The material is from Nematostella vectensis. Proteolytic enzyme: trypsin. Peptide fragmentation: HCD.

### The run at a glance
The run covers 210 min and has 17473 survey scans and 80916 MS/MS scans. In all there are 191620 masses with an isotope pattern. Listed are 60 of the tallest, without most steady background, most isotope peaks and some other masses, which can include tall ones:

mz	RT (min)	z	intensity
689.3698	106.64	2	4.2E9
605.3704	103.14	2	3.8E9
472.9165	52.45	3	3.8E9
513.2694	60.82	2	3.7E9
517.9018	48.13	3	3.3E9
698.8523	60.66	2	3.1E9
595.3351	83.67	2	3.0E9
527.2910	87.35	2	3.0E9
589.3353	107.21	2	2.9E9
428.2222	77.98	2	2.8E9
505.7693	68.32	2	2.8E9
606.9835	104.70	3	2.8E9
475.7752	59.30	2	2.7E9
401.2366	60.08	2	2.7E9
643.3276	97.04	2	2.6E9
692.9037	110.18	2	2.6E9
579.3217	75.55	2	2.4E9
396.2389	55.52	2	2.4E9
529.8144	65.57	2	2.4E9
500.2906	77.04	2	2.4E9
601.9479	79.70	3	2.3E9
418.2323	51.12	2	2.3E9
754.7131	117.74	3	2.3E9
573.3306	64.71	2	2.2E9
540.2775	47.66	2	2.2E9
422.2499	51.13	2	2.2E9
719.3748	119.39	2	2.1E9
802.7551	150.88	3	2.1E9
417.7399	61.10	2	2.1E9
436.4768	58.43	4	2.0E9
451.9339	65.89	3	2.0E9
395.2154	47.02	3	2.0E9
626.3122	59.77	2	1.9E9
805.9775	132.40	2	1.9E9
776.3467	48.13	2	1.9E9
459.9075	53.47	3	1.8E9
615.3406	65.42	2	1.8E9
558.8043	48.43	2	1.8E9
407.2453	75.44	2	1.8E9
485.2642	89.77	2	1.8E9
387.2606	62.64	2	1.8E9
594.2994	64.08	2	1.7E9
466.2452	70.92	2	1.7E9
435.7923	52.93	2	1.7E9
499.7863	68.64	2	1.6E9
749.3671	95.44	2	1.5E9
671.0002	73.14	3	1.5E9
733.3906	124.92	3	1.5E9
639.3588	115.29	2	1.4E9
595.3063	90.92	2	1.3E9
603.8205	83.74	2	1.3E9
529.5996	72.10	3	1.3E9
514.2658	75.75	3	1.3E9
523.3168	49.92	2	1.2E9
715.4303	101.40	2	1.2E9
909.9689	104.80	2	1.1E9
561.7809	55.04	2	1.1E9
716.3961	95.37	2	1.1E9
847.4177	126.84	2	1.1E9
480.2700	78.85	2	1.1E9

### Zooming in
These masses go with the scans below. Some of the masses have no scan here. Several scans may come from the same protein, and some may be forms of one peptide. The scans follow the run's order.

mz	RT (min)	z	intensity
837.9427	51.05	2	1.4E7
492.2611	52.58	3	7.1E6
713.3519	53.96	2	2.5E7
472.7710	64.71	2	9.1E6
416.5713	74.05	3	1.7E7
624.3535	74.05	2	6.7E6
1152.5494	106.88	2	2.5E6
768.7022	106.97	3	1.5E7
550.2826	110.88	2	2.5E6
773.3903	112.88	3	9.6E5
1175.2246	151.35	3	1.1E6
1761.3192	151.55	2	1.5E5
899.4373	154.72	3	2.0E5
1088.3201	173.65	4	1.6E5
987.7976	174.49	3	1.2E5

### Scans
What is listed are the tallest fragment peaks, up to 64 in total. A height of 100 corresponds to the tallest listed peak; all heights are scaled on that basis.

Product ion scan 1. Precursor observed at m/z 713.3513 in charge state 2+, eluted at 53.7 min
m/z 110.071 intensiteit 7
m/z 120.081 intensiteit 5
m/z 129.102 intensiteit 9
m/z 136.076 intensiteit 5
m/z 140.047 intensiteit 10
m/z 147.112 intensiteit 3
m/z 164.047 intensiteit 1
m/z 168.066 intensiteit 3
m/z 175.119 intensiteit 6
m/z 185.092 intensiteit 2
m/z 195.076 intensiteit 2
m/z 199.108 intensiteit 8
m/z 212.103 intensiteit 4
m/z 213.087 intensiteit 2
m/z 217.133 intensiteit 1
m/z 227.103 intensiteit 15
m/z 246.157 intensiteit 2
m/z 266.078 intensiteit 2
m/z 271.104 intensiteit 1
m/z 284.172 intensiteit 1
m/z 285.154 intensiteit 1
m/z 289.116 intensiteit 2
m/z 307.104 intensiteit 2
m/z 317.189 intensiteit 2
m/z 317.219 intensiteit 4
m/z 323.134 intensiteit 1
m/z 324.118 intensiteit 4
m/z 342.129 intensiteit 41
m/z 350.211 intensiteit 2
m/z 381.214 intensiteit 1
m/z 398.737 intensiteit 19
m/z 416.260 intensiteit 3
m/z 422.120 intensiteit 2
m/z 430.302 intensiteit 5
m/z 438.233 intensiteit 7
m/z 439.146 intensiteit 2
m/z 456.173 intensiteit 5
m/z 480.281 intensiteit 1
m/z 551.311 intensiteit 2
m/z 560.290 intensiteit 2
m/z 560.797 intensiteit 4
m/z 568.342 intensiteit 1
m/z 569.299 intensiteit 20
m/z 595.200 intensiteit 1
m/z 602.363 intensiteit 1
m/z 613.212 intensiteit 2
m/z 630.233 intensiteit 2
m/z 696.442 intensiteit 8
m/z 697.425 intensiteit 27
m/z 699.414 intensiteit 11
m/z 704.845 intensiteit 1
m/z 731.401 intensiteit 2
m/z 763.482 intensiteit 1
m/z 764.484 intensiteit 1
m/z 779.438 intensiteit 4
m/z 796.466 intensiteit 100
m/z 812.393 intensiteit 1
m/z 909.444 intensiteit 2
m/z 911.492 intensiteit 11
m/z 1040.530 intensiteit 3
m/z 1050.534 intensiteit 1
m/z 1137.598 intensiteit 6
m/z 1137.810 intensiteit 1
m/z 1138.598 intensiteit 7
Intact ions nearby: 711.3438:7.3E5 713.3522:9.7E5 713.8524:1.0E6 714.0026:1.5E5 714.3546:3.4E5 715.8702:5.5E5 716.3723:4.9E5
Suggested sequence: SSNPEDPPSVVAAR
Estimated probability: 99%
Alternative assignments: none
Assigned peaks: 175.119 is y1, 185.092 is int PS, 199.108 is int PE-CO, 212.103 is int NP, 213.087 is int DP, 227.103 is int PE, 246.157 is y2, 271.104 is b3-H2O, 289.116 is b3, 317.189 is y3, 324.118 is int PED-H2O, 342.129 is int PED, 350.211 is y7++, 381.214 is int PPSV, 398.737 is y8++, 416.260 is y4, 456.173 is int NPED, 480.281 is int PPSVV, 560.290 is y11-H2O++, 569.299 is y11++, 602.363 is y6, 613.212 is b6-NH3, 630.233 is b6, 699.414 is y7, 704.845 is prec-NH3++, 779.438 is y8-NH3, 796.466 is y8, 911.492 is y9, 1040.530 is y10, 1137.598 is y11, 1138.598 is y11 isotope

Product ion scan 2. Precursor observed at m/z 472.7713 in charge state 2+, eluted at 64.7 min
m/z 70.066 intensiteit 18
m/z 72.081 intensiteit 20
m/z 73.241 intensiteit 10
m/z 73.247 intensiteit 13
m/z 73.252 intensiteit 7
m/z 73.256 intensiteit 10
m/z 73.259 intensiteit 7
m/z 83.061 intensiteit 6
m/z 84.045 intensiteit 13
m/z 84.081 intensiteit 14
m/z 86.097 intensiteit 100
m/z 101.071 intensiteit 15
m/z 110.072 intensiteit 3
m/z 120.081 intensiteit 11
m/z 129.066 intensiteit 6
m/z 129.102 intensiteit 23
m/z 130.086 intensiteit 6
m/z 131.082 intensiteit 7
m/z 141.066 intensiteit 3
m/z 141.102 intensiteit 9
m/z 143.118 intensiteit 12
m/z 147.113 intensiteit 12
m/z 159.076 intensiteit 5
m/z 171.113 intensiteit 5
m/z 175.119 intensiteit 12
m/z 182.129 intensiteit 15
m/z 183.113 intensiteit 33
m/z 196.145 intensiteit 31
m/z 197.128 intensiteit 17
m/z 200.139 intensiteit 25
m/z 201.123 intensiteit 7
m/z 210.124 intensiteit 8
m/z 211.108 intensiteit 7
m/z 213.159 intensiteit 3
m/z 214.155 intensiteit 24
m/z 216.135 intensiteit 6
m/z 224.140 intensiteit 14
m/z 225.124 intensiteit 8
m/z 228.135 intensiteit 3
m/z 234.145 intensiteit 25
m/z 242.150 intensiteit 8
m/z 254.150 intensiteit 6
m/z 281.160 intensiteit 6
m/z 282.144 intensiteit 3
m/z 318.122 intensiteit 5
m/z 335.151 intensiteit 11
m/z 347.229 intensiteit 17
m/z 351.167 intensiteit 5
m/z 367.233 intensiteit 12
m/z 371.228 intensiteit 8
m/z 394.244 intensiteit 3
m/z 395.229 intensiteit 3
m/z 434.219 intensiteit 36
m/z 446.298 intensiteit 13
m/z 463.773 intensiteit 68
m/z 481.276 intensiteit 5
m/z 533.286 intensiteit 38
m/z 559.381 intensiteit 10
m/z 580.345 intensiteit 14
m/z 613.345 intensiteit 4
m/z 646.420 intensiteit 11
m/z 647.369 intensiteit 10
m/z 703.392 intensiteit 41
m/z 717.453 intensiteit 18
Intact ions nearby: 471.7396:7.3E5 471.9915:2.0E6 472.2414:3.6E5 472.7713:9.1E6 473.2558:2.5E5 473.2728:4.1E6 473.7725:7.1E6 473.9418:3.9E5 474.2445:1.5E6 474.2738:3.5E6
Suggested sequence: QLGLVVC[+57.0215]R
Estimated probability: 99%
Alternative assignments: none
Assigned peaks: 72.081 is imm V, 84.045 is imm Q-NH3, 86.097 is imm L/I, 101.071 is a1, 143.118 is int LG-CO, 171.113 is int LG, 175.119 is y1, 213.159 is int LV, 214.155 is a2, 224.140 is b2-H2O, 225.124 is b2-NH3, 242.150 is b2, 281.160 is b3-H2O, 282.144 is b3-NH3, 318.122 is y2-NH3, 335.151 is y2, 394.244 is b4-H2O, 395.229 is b4-NH3, 434.219 is y3, 533.286 is y4, 703.392 is y6

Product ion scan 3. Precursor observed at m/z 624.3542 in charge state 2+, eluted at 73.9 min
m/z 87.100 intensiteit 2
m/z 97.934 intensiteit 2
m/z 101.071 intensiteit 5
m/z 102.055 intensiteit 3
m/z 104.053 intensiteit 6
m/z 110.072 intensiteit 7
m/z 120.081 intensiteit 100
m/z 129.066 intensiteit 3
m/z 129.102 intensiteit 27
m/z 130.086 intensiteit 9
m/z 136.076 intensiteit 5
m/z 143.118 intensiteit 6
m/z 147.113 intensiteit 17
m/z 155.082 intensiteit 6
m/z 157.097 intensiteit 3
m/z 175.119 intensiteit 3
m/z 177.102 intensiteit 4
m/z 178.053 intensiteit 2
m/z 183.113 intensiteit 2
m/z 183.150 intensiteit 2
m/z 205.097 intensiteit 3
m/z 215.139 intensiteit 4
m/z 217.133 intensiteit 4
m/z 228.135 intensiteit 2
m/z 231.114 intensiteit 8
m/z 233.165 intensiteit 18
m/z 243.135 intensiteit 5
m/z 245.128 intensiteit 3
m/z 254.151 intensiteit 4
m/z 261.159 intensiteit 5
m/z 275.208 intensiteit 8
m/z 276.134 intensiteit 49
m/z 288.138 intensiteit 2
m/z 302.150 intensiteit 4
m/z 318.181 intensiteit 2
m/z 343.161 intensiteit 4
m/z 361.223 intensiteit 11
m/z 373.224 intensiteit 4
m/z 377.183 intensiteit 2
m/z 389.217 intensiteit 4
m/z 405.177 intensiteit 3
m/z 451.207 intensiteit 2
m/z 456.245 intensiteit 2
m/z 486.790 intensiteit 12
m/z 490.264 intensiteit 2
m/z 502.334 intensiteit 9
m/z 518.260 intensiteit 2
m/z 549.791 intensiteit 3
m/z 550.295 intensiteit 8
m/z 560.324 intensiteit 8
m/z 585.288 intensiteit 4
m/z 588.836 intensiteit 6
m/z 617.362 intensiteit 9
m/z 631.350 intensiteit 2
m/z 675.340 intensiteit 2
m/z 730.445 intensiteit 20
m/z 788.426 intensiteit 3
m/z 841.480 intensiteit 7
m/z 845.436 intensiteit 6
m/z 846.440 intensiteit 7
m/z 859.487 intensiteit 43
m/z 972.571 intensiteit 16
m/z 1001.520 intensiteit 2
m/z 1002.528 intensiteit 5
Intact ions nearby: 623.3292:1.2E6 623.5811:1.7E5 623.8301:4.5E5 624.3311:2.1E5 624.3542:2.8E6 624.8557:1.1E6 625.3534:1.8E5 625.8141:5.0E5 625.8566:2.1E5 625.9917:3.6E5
Suggested sequence: AGFIELDNLKK
Estimated probability: 99%
Alternative assignments: none
Assigned peaks: 101.071 is a2, 102.055 is imm E, 120.081 is imm F, 129.066 is b2, 129.102 is y1-H2O, 130.086 is y1-NH3, 147.113 is y1, 177.102 is int GF-CO, 205.097 is int GF, 215.139 is int IE-CO, 228.135 is int NL, 233.165 is int FI-CO, 243.135 is int IE, 261.159 is int FI, 275.208 is y2, 276.134 is b3, 318.181 is int GFI, 343.161 is int LDN, 361.223 is a4, 389.217 is b4, 456.245 is int LDNL, 486.790 is y8++, 490.264 is a5, 502.334 is y4, 518.260 is b5, 560.324 is y9++, 588.836 is y10++, 617.362 is y5, 631.350 is b6, 730.445 is y6, 841.480 is y7-H2O, 859.487 is y7, 972.571 is y8

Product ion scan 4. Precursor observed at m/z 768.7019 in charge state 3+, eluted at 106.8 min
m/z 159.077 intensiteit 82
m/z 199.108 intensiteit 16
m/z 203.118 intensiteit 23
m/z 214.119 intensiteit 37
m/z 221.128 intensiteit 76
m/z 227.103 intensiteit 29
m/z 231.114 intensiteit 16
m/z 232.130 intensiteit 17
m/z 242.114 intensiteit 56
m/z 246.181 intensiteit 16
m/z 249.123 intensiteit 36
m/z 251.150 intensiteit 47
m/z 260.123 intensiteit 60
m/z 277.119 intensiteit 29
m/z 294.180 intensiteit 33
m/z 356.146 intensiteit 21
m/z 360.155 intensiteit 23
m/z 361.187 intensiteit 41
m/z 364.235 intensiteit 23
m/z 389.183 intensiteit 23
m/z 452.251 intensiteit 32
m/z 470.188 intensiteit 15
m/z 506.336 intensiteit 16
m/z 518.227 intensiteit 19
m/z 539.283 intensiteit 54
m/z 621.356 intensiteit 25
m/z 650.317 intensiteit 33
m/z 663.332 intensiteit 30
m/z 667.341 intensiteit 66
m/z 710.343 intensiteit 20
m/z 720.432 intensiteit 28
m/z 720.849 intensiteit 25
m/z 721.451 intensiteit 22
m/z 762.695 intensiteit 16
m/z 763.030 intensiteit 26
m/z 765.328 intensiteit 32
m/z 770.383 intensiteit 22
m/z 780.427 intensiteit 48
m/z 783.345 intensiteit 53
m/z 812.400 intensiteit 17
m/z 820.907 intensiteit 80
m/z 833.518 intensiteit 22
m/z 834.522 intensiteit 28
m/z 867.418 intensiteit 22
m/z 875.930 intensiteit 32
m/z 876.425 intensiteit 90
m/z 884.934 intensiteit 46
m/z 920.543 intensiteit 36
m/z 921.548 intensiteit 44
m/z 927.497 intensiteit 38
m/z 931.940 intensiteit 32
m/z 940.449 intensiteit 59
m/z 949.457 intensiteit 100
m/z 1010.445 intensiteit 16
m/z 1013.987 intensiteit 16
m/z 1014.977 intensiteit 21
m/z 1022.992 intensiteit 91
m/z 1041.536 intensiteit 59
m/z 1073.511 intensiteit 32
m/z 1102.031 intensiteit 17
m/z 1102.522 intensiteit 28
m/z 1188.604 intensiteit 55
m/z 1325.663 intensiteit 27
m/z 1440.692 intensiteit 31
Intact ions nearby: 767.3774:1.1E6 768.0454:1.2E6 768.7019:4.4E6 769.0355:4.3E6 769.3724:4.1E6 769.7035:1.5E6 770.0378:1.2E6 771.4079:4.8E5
Suggested sequence: TGTFEQTVDHFNFIQSGTFK
Estimated probability: 99%
Alternative assignments: none
Assigned peaks: 159.077 is b2, 221.128 is int TF-CO, 231.114 is int TF-H2O, 232.130 is a3, 242.114 is b3-H2O, 249.123 is int TF, 260.123 is b3, 277.119 is int FE, 294.180 is y2, 389.183 is b4-H2O, 452.251 is y4, 518.227 is b5-H2O, 539.283 is y5, 650.317 is y6-NH3, 663.332 is y11++, 667.341 is y6, 720.849 is y12++, 762.695 is prec-H2O+++, 763.030 is prec-NH3+++, 770.383 is y13++, 780.427 is y7, 812.400 is y14-NH3++, 820.907 is y14++, 875.930 is y15-H2O++, 876.425 is y15-NH3++, 884.934 is y15++, 927.497 is y8, 940.449 is y16-H2O++, 949.457 is y16++, 1013.987 is y17-H2O++, 1022.992 is y17++, 1041.536 is y9, 1073.511 is y18++, 1102.031 is y19++, 1188.604 is y10, 1325.663 is y11, 1440.692 is y12

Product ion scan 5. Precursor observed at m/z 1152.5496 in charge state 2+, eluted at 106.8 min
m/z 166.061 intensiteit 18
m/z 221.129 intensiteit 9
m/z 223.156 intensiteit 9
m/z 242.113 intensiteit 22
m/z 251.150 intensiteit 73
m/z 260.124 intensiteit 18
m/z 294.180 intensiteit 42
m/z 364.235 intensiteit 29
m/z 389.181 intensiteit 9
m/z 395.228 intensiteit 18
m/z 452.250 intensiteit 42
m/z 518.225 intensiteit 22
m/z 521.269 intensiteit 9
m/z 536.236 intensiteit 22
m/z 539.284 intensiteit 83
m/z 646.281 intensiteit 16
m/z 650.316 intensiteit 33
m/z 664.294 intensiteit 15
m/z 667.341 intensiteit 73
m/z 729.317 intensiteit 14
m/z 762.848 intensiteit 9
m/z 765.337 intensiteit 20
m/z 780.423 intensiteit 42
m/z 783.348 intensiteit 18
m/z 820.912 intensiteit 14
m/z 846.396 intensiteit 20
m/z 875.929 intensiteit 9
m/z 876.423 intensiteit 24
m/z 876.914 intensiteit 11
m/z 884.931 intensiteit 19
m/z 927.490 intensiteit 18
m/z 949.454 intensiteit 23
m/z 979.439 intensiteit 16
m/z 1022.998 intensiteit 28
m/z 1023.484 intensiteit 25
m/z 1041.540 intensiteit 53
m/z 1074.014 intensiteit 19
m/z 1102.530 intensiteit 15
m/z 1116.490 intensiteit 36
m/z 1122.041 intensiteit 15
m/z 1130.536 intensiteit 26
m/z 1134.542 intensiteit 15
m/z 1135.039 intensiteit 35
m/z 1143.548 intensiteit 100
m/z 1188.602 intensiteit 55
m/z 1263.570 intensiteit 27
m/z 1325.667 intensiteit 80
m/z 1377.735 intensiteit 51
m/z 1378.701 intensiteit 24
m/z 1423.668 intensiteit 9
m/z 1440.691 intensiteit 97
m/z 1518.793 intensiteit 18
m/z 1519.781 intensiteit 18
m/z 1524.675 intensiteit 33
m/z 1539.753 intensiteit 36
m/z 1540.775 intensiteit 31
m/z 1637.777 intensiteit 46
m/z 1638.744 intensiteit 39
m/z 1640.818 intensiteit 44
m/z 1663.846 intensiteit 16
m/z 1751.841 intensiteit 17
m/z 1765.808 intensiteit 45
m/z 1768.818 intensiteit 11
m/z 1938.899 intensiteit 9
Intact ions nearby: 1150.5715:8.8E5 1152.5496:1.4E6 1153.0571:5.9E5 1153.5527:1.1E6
Same neutral mass as scan 4, at another charge and at about the same time. Shared peaks include scan 4's y9, y10, y11, y12, y14++, y15++, y16++ and y17++.
Suggested sequence: TGTFEQTVDHFNFIQSGTFK
Estimated probability: 99%
Alternative assignments: none
Assigned peaks: 242.113 is b3-H2O, 260.124 is b3, 294.180 is y2, 389.181 is b4-H2O, 395.228 is y3, 452.250 is y4, 518.225 is b5-H2O, 521.269 is y5-H2O, 536.236 is b5, 539.284 is y5, 646.281 is b6-H2O, 650.316 is y6-NH3, 664.294 is b6, 667.341 is y6, 762.848 is b13++, 765.337 is b7, 780.423 is y7, 820.912 is y14++, 846.396 is b8-H2O, 875.929 is y15-H2O++, 876.423 is y15-NH3++, 884.931 is y15++, 927.490 is y8, 949.454 is y16++, 979.439 is b9, 1022.998 is y17++, 1041.540 is y9, 1116.490 is b10, 1143.548 is prec-H2O++, 1188.602 is y10, 1263.570 is b11, 1325.667 is y11, 1423.668 is y12-NH3, 1440.691 is y12, 1524.675 is b13, 1539.753 is y13, 1637.777 is b14, 1640.818 is y14, 1751.841 is y15-NH3, 1765.808 is b15

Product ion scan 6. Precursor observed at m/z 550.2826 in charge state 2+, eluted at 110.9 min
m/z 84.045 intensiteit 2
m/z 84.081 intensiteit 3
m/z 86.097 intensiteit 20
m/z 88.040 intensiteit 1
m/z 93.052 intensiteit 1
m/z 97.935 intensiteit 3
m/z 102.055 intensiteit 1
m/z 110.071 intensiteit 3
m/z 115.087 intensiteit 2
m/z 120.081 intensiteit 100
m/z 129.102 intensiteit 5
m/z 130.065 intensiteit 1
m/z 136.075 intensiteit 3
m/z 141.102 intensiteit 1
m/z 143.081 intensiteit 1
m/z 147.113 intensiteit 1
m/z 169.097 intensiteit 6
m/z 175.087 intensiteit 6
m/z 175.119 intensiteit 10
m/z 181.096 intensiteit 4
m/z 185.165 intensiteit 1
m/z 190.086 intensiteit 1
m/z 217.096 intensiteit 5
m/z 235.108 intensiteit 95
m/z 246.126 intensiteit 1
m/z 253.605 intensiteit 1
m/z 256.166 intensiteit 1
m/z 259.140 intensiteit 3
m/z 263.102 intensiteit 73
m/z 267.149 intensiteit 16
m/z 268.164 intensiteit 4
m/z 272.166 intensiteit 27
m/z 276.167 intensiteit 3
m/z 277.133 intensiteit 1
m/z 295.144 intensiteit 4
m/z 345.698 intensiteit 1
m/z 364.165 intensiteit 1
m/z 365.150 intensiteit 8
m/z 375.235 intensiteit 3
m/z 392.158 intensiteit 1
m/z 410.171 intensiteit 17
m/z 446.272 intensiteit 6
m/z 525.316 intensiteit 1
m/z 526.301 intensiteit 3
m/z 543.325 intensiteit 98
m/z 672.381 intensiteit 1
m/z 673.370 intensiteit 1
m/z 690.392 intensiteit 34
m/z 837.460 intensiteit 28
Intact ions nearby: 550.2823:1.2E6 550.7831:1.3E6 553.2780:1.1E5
Suggested sequence: DFFFPAVTR
Estimated probability: 99%
Alternative assignments: none
Assigned peaks: 88.040 is a1, 120.081 is imm F, 141.102 is int PA-CO, 169.097 is int PA, 175.119 is y1, 235.108 is a2, 259.140 is y2-NH3, 263.102 is b2, 267.149 is int FF-CO, 268.164 is int PAV, 272.166 is y5++, 276.167 is y2, 295.144 is int FF, 345.698 is y6++, 375.235 is y3, 392.158 is b3-H2O, 410.171 is b3, 446.272 is y4, 525.316 is y5-H2O, 526.301 is y5-NH3, 543.325 is y5, 672.381 is y6-H2O, 673.370 is y6-NH3, 690.392 is y6, 837.460 is y7

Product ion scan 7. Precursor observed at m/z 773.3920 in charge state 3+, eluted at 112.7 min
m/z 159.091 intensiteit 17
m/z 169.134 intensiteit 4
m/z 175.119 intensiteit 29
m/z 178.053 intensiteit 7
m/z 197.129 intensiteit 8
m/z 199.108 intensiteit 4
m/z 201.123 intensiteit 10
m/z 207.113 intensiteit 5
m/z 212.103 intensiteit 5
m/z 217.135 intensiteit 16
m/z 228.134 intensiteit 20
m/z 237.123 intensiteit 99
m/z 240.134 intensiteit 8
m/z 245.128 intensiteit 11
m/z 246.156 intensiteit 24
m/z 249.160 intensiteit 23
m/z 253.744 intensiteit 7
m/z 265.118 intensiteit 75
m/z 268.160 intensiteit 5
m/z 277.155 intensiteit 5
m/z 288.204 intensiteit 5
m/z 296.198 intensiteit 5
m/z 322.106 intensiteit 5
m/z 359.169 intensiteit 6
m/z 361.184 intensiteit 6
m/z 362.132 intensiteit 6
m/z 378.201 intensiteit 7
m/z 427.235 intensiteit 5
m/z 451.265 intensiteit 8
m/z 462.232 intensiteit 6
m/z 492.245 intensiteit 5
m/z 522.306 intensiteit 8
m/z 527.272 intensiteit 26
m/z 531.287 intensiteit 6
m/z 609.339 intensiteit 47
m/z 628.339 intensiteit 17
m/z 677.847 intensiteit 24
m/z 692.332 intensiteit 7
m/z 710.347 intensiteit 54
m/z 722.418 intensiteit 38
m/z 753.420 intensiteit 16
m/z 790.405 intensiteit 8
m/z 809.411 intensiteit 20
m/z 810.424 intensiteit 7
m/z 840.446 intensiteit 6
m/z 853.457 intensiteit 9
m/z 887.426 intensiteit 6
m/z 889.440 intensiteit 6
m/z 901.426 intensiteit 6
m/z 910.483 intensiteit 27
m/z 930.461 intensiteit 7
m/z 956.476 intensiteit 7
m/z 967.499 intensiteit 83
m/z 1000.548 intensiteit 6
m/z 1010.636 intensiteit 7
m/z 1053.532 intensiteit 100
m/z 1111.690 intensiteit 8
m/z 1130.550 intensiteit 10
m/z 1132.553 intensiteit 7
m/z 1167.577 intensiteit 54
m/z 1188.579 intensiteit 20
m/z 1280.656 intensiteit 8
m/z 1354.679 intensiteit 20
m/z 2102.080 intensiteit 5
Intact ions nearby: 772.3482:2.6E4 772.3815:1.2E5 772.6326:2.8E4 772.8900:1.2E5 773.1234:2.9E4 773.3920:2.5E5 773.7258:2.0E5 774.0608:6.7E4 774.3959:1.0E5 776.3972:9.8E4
Suggested sequence: AEEKPVVSFGGSYGGMLSAYLR
Estimated probability: 90%
Alternative assignments: none
Assigned peaks: 175.119 is y1, 288.204 is y2, 296.198 is int PVV, 427.235 is y7++, 451.265 is y3, 522.306 is y4, 609.339 is y5, 722.418 is y6, 753.420 is b7, 840.446 is b8, 853.457 is y7, 910.483 is y8, 967.499 is y9, 1130.550 is y10, 1188.579 is b12

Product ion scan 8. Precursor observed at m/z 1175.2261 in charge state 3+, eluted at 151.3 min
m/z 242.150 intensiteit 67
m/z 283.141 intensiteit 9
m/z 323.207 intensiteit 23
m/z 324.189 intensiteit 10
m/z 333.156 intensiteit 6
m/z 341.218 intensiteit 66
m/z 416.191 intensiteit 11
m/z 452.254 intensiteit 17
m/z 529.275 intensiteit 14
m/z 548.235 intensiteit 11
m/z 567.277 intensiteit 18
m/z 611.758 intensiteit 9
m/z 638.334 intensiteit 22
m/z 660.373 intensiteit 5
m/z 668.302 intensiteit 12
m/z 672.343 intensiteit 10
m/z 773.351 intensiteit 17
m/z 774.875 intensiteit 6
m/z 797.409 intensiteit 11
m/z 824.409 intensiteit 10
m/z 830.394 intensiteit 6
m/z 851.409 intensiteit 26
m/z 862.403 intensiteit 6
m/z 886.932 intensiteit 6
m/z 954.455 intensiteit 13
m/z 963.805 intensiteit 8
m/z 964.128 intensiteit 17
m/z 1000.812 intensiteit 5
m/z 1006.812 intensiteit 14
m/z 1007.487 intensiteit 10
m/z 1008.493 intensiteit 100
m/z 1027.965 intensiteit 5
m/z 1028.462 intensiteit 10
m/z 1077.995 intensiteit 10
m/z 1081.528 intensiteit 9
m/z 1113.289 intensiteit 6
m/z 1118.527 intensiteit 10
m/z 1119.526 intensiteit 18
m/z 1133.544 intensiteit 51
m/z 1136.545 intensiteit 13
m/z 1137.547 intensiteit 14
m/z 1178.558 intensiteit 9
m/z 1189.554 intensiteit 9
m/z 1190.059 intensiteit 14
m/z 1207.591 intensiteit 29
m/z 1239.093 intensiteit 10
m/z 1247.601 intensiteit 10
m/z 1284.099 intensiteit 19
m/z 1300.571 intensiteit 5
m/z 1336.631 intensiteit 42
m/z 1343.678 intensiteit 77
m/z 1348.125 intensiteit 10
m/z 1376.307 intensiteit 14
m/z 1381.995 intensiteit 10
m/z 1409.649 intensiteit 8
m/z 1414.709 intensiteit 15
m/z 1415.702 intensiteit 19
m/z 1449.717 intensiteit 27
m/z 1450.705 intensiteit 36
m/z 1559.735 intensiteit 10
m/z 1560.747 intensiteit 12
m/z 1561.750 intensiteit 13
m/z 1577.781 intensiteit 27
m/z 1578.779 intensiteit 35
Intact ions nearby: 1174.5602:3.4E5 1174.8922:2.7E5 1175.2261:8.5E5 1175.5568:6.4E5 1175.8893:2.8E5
Suggested sequence: NAFTIIAMC[+57.0215]DYPYATDFLAPLPANPVNYAC[+57.0215]K at M+2
Estimated probability: 60%
Alternative assignments: none of these 40%
Assigned peaks: 283.141 is int PAN, 333.156 is b3, 416.191 is b4-H2O, 529.275 is b5-H2O, 548.235 is int PYATD, 567.277 is y10++, 660.373 is b6, 672.343 is y12++, 851.409 is y7, 886.932 is y16-NH3++, 1133.544 is y10, 1136.545 is y30+++, 1300.571 is b11, 1343.678 is y12, 1414.709 is y13, 1415.702 is y13 isotope

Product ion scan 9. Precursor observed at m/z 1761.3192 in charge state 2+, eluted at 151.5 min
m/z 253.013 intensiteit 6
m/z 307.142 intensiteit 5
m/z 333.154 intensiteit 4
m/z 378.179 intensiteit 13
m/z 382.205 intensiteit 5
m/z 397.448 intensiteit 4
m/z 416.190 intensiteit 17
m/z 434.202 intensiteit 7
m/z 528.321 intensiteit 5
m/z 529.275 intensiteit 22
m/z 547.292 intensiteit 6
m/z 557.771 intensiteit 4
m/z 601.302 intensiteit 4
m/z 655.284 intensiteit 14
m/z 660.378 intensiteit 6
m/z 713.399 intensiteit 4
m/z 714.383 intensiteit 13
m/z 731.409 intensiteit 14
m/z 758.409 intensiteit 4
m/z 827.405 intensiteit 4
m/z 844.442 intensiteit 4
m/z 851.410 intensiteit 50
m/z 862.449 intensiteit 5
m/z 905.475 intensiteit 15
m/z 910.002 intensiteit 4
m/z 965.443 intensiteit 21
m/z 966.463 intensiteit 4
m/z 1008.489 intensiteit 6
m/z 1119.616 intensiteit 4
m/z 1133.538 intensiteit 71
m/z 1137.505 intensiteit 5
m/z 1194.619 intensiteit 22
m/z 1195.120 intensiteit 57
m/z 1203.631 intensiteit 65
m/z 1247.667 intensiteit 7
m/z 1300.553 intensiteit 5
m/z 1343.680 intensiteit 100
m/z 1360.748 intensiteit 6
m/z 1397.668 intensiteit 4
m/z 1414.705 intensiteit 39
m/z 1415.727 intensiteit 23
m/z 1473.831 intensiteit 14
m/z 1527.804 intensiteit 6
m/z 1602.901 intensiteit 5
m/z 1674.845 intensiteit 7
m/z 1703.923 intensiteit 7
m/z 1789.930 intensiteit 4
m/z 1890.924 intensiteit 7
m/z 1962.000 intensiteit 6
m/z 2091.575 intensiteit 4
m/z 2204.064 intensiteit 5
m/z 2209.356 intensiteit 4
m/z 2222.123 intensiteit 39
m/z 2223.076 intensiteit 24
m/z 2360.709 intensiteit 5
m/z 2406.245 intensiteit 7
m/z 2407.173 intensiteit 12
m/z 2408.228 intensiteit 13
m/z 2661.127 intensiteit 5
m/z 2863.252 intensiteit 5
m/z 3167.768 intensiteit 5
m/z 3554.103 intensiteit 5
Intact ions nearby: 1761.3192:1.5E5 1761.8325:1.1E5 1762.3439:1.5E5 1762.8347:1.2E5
Suggested sequence: NAFTIIAMC[+57.0215]DYPYATDFLAPLPANPVNYAC[+57.0215]K
Estimated probability: 90%
Alternative assignments: none
Assigned peaks: 307.142 is y2, 333.154 is b3, 378.179 is y3, 382.205 is int ANPV, 416.190 is b4-H2O, 434.202 is b4, 529.275 is b5-H2O, 547.292 is b5, 655.284 is y5, 660.378 is b6, 713.399 is b7-H2O, 714.383 is b7-NH3, 731.409 is b7, 844.442 is b8-H2O, 851.410 is y7, 862.449 is b8, 965.443 is y8, 1133.538 is y10, 1137.505 is b10, 1300.553 is b11, 1343.680 is y12, 1397.668 is y13-NH3, 1414.705 is y13, 1527.804 is y14, 1674.845 is y15, 1789.930 is y16, 1890.924 is y17, 1962.000 is y18, 2204.064 is y20-H2O, 2222.123 is y20

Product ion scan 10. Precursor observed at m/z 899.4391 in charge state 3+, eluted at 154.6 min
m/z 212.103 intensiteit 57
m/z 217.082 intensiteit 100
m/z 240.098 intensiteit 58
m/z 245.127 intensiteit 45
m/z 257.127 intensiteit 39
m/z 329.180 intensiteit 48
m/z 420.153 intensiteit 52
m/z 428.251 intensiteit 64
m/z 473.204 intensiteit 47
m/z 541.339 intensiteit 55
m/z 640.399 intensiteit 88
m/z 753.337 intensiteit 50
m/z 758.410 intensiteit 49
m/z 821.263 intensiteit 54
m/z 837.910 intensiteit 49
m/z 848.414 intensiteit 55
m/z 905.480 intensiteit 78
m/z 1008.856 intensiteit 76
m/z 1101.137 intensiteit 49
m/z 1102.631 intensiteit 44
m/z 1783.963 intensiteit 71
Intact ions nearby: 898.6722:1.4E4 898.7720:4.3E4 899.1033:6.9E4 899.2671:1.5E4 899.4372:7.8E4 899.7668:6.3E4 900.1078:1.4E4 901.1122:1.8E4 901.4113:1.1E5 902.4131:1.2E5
Suggested sequence: GTAVVLVC[+57.0215]PM[+15.9949]DGMEAIANPFIQQES at M+3
Estimated probability: 30%
Alternative assignments: GTAVVLVC[+57.0215]PMDGM[+15.9949]EAIANPFIQQES at M+3 25%; none of these 45%
The peaks do not settle the modification site.
Assigned peaks for the first candidate: 212.103 is b3-H2O, 217.082 is y2-H2O, 245.127 is int PF, 329.180 is b4, 428.251 is b5, 473.204 is y4-H2O, 541.339 is b6, 640.399 is b7, 848.414 is y7

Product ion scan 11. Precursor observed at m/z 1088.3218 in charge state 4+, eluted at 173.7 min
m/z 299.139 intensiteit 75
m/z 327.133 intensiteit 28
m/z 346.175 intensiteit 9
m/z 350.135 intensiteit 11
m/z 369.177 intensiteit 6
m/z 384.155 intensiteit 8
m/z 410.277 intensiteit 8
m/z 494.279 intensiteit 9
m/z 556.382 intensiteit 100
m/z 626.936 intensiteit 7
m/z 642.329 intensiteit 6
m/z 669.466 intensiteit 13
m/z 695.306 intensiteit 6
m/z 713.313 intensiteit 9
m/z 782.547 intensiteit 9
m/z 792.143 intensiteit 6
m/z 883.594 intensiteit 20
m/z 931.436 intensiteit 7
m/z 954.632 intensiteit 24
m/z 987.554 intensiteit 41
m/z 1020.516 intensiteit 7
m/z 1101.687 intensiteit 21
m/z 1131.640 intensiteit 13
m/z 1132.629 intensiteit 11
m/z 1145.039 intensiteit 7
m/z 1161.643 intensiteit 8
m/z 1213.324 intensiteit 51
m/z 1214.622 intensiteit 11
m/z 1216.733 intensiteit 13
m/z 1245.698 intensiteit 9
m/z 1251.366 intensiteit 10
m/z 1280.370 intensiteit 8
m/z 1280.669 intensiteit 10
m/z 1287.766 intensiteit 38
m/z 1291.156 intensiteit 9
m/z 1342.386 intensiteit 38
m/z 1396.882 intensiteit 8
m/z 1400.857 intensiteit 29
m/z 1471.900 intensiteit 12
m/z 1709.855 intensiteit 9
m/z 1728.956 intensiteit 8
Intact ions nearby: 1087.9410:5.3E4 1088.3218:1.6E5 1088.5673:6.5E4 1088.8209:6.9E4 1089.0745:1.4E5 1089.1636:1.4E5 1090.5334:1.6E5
Suggested sequence: YYGESLPFGQDSFKIENIGYLSIEQALADFATLIPALKK
Estimated probability: 90%
Alternative assignments: none
Assigned peaks: 299.139 is a2, 327.133 is b2, 350.135 is int YGE, 384.155 is b3, 410.277 is int PALK, 556.382 is y5, 669.466 is y6, 695.306 is b6-H2O, 713.313 is b6, 782.547 is y7, 883.594 is y8, 931.436 is b16++, 954.632 is y9, 1131.640 is y21++, 1213.324 is y33+++, 1216.733 is y11, 1287.766 is y12, 1400.857 is y13, 1471.900 is y14

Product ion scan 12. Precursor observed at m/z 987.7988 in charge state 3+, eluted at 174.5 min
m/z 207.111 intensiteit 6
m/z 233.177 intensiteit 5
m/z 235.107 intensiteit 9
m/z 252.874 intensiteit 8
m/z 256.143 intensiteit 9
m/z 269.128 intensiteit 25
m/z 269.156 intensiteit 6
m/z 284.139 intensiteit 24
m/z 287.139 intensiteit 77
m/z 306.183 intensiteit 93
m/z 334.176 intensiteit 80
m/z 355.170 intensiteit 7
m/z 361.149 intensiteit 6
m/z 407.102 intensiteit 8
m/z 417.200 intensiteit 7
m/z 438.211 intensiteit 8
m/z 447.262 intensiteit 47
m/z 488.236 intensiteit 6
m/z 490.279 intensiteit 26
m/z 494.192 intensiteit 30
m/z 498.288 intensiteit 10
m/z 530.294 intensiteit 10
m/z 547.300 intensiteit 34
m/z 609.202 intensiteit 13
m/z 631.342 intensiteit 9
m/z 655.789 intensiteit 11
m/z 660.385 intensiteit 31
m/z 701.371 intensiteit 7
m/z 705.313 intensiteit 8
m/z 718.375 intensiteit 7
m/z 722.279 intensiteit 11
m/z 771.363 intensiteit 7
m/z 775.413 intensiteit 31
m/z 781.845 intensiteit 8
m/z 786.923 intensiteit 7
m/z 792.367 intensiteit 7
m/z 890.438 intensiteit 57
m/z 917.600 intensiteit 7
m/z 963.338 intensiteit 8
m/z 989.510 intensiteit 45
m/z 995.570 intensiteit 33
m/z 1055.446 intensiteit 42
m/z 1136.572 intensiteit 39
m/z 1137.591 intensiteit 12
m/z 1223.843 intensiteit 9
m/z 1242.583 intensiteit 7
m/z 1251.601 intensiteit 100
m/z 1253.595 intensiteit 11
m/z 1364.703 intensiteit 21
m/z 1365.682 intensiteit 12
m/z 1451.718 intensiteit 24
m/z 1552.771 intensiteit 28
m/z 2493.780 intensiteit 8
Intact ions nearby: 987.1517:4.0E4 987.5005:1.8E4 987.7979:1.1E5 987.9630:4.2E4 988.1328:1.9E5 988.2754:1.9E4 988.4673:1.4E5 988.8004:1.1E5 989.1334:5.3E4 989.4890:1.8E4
Suggested sequence: [+57.0215]-YIITTC[+57.0215]MDPWATSIDFVDDLGAIMR
Estimated probability: 70%
Alternative assignments: none of these 30%
Assigned peaks: 256.143 is int PW-CO, 284.139 is int PW, 306.183 is a2, 334.176 is b2, 407.102 is int C[+57.0215]MD, 417.200 is int TSID, 447.262 is b3, 490.279 is y4, 530.294 is b4-H2O, 547.300 is y5, 631.342 is b5-H2O, 660.385 is y6, 775.413 is y7, 890.438 is y8, 989.510 is y9, 1055.446 is b8, 1136.572 is y10, 1251.601 is y11, 1364.703 is y12, 1451.718 is y13, 1552.771 is y14

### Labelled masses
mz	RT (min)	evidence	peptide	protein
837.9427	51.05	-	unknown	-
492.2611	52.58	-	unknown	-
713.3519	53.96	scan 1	SSNPEDPPSVVAAR	Dipeptidyl peptidase 2 (A7RK54)
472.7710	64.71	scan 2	QLGLVVC[+57.0215]R	U6 snRNA-associated Sm-like protein LSm7 (A7S5M5)
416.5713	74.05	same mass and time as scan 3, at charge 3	AGFIELDNLKK	Dipeptidyl peptidase 2 (A7RK54)
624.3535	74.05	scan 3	AGFIELDNLKK	Dipeptidyl peptidase 2 (A7RK54)
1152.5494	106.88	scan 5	TGTFEQTVDHFNFIQSGTFK	Dipeptidyl peptidase 2 (A7RK54)
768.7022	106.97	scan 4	TGTFEQTVDHFNFIQSGTFK	Dipeptidyl peptidase 2 (A7RK54)
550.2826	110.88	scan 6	DFFFPAVTR	Dipeptidyl peptidase 2 (A7RK54)
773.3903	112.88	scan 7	AEEKPVVSFGGSYGGMLSAYLR	Dipeptidyl peptidase 2 (A7RK54)
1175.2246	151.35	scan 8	NAFTIIAMC[+57.0215]DYPYATDFLAPLPANPVNYAC[+57.0215]K at M+2 (uncertain)	Dipeptidyl peptidase 2 (A7RK54), if the peptide is right
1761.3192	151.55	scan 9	NAFTIIAMC[+57.0215]DYPYATDFLAPLPANPVNYAC[+57.0215]K	Dipeptidyl peptidase 2 (A7RK54)
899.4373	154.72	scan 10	GTAVVLVC[+57.0215]PM[+15.9949]DGMEAIANPFIQQES at M+3 (only a guess)	U6 snRNA-associated Sm-like protein LSm7 (A7S5M5), if the peptide is right
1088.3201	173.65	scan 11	YYGESLPFGQDSFKIENIGYLSIEQALADFATLIPALKK	Dipeptidyl peptidase 2 (A7RK54)
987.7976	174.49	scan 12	[+57.0215]-YIITTC[+57.0215]MDPWATSIDFVDDLGAIMR (uncertain)	Uncharacterized protein (A7S7J3), if the peptide is right

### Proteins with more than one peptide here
- Scans 1, 3, 4, 5, 6, 7, 9 and 11: 7 peptides of Dipeptidyl peptidase 2 (NEMVEDRAFT_v1g84126, A7RK54). These scans cover residues 5-24, 78-116, 120-141, 168-176, 191-201, 235-265 and 421-434 of its 446 residues. Scan 8 may belong here too.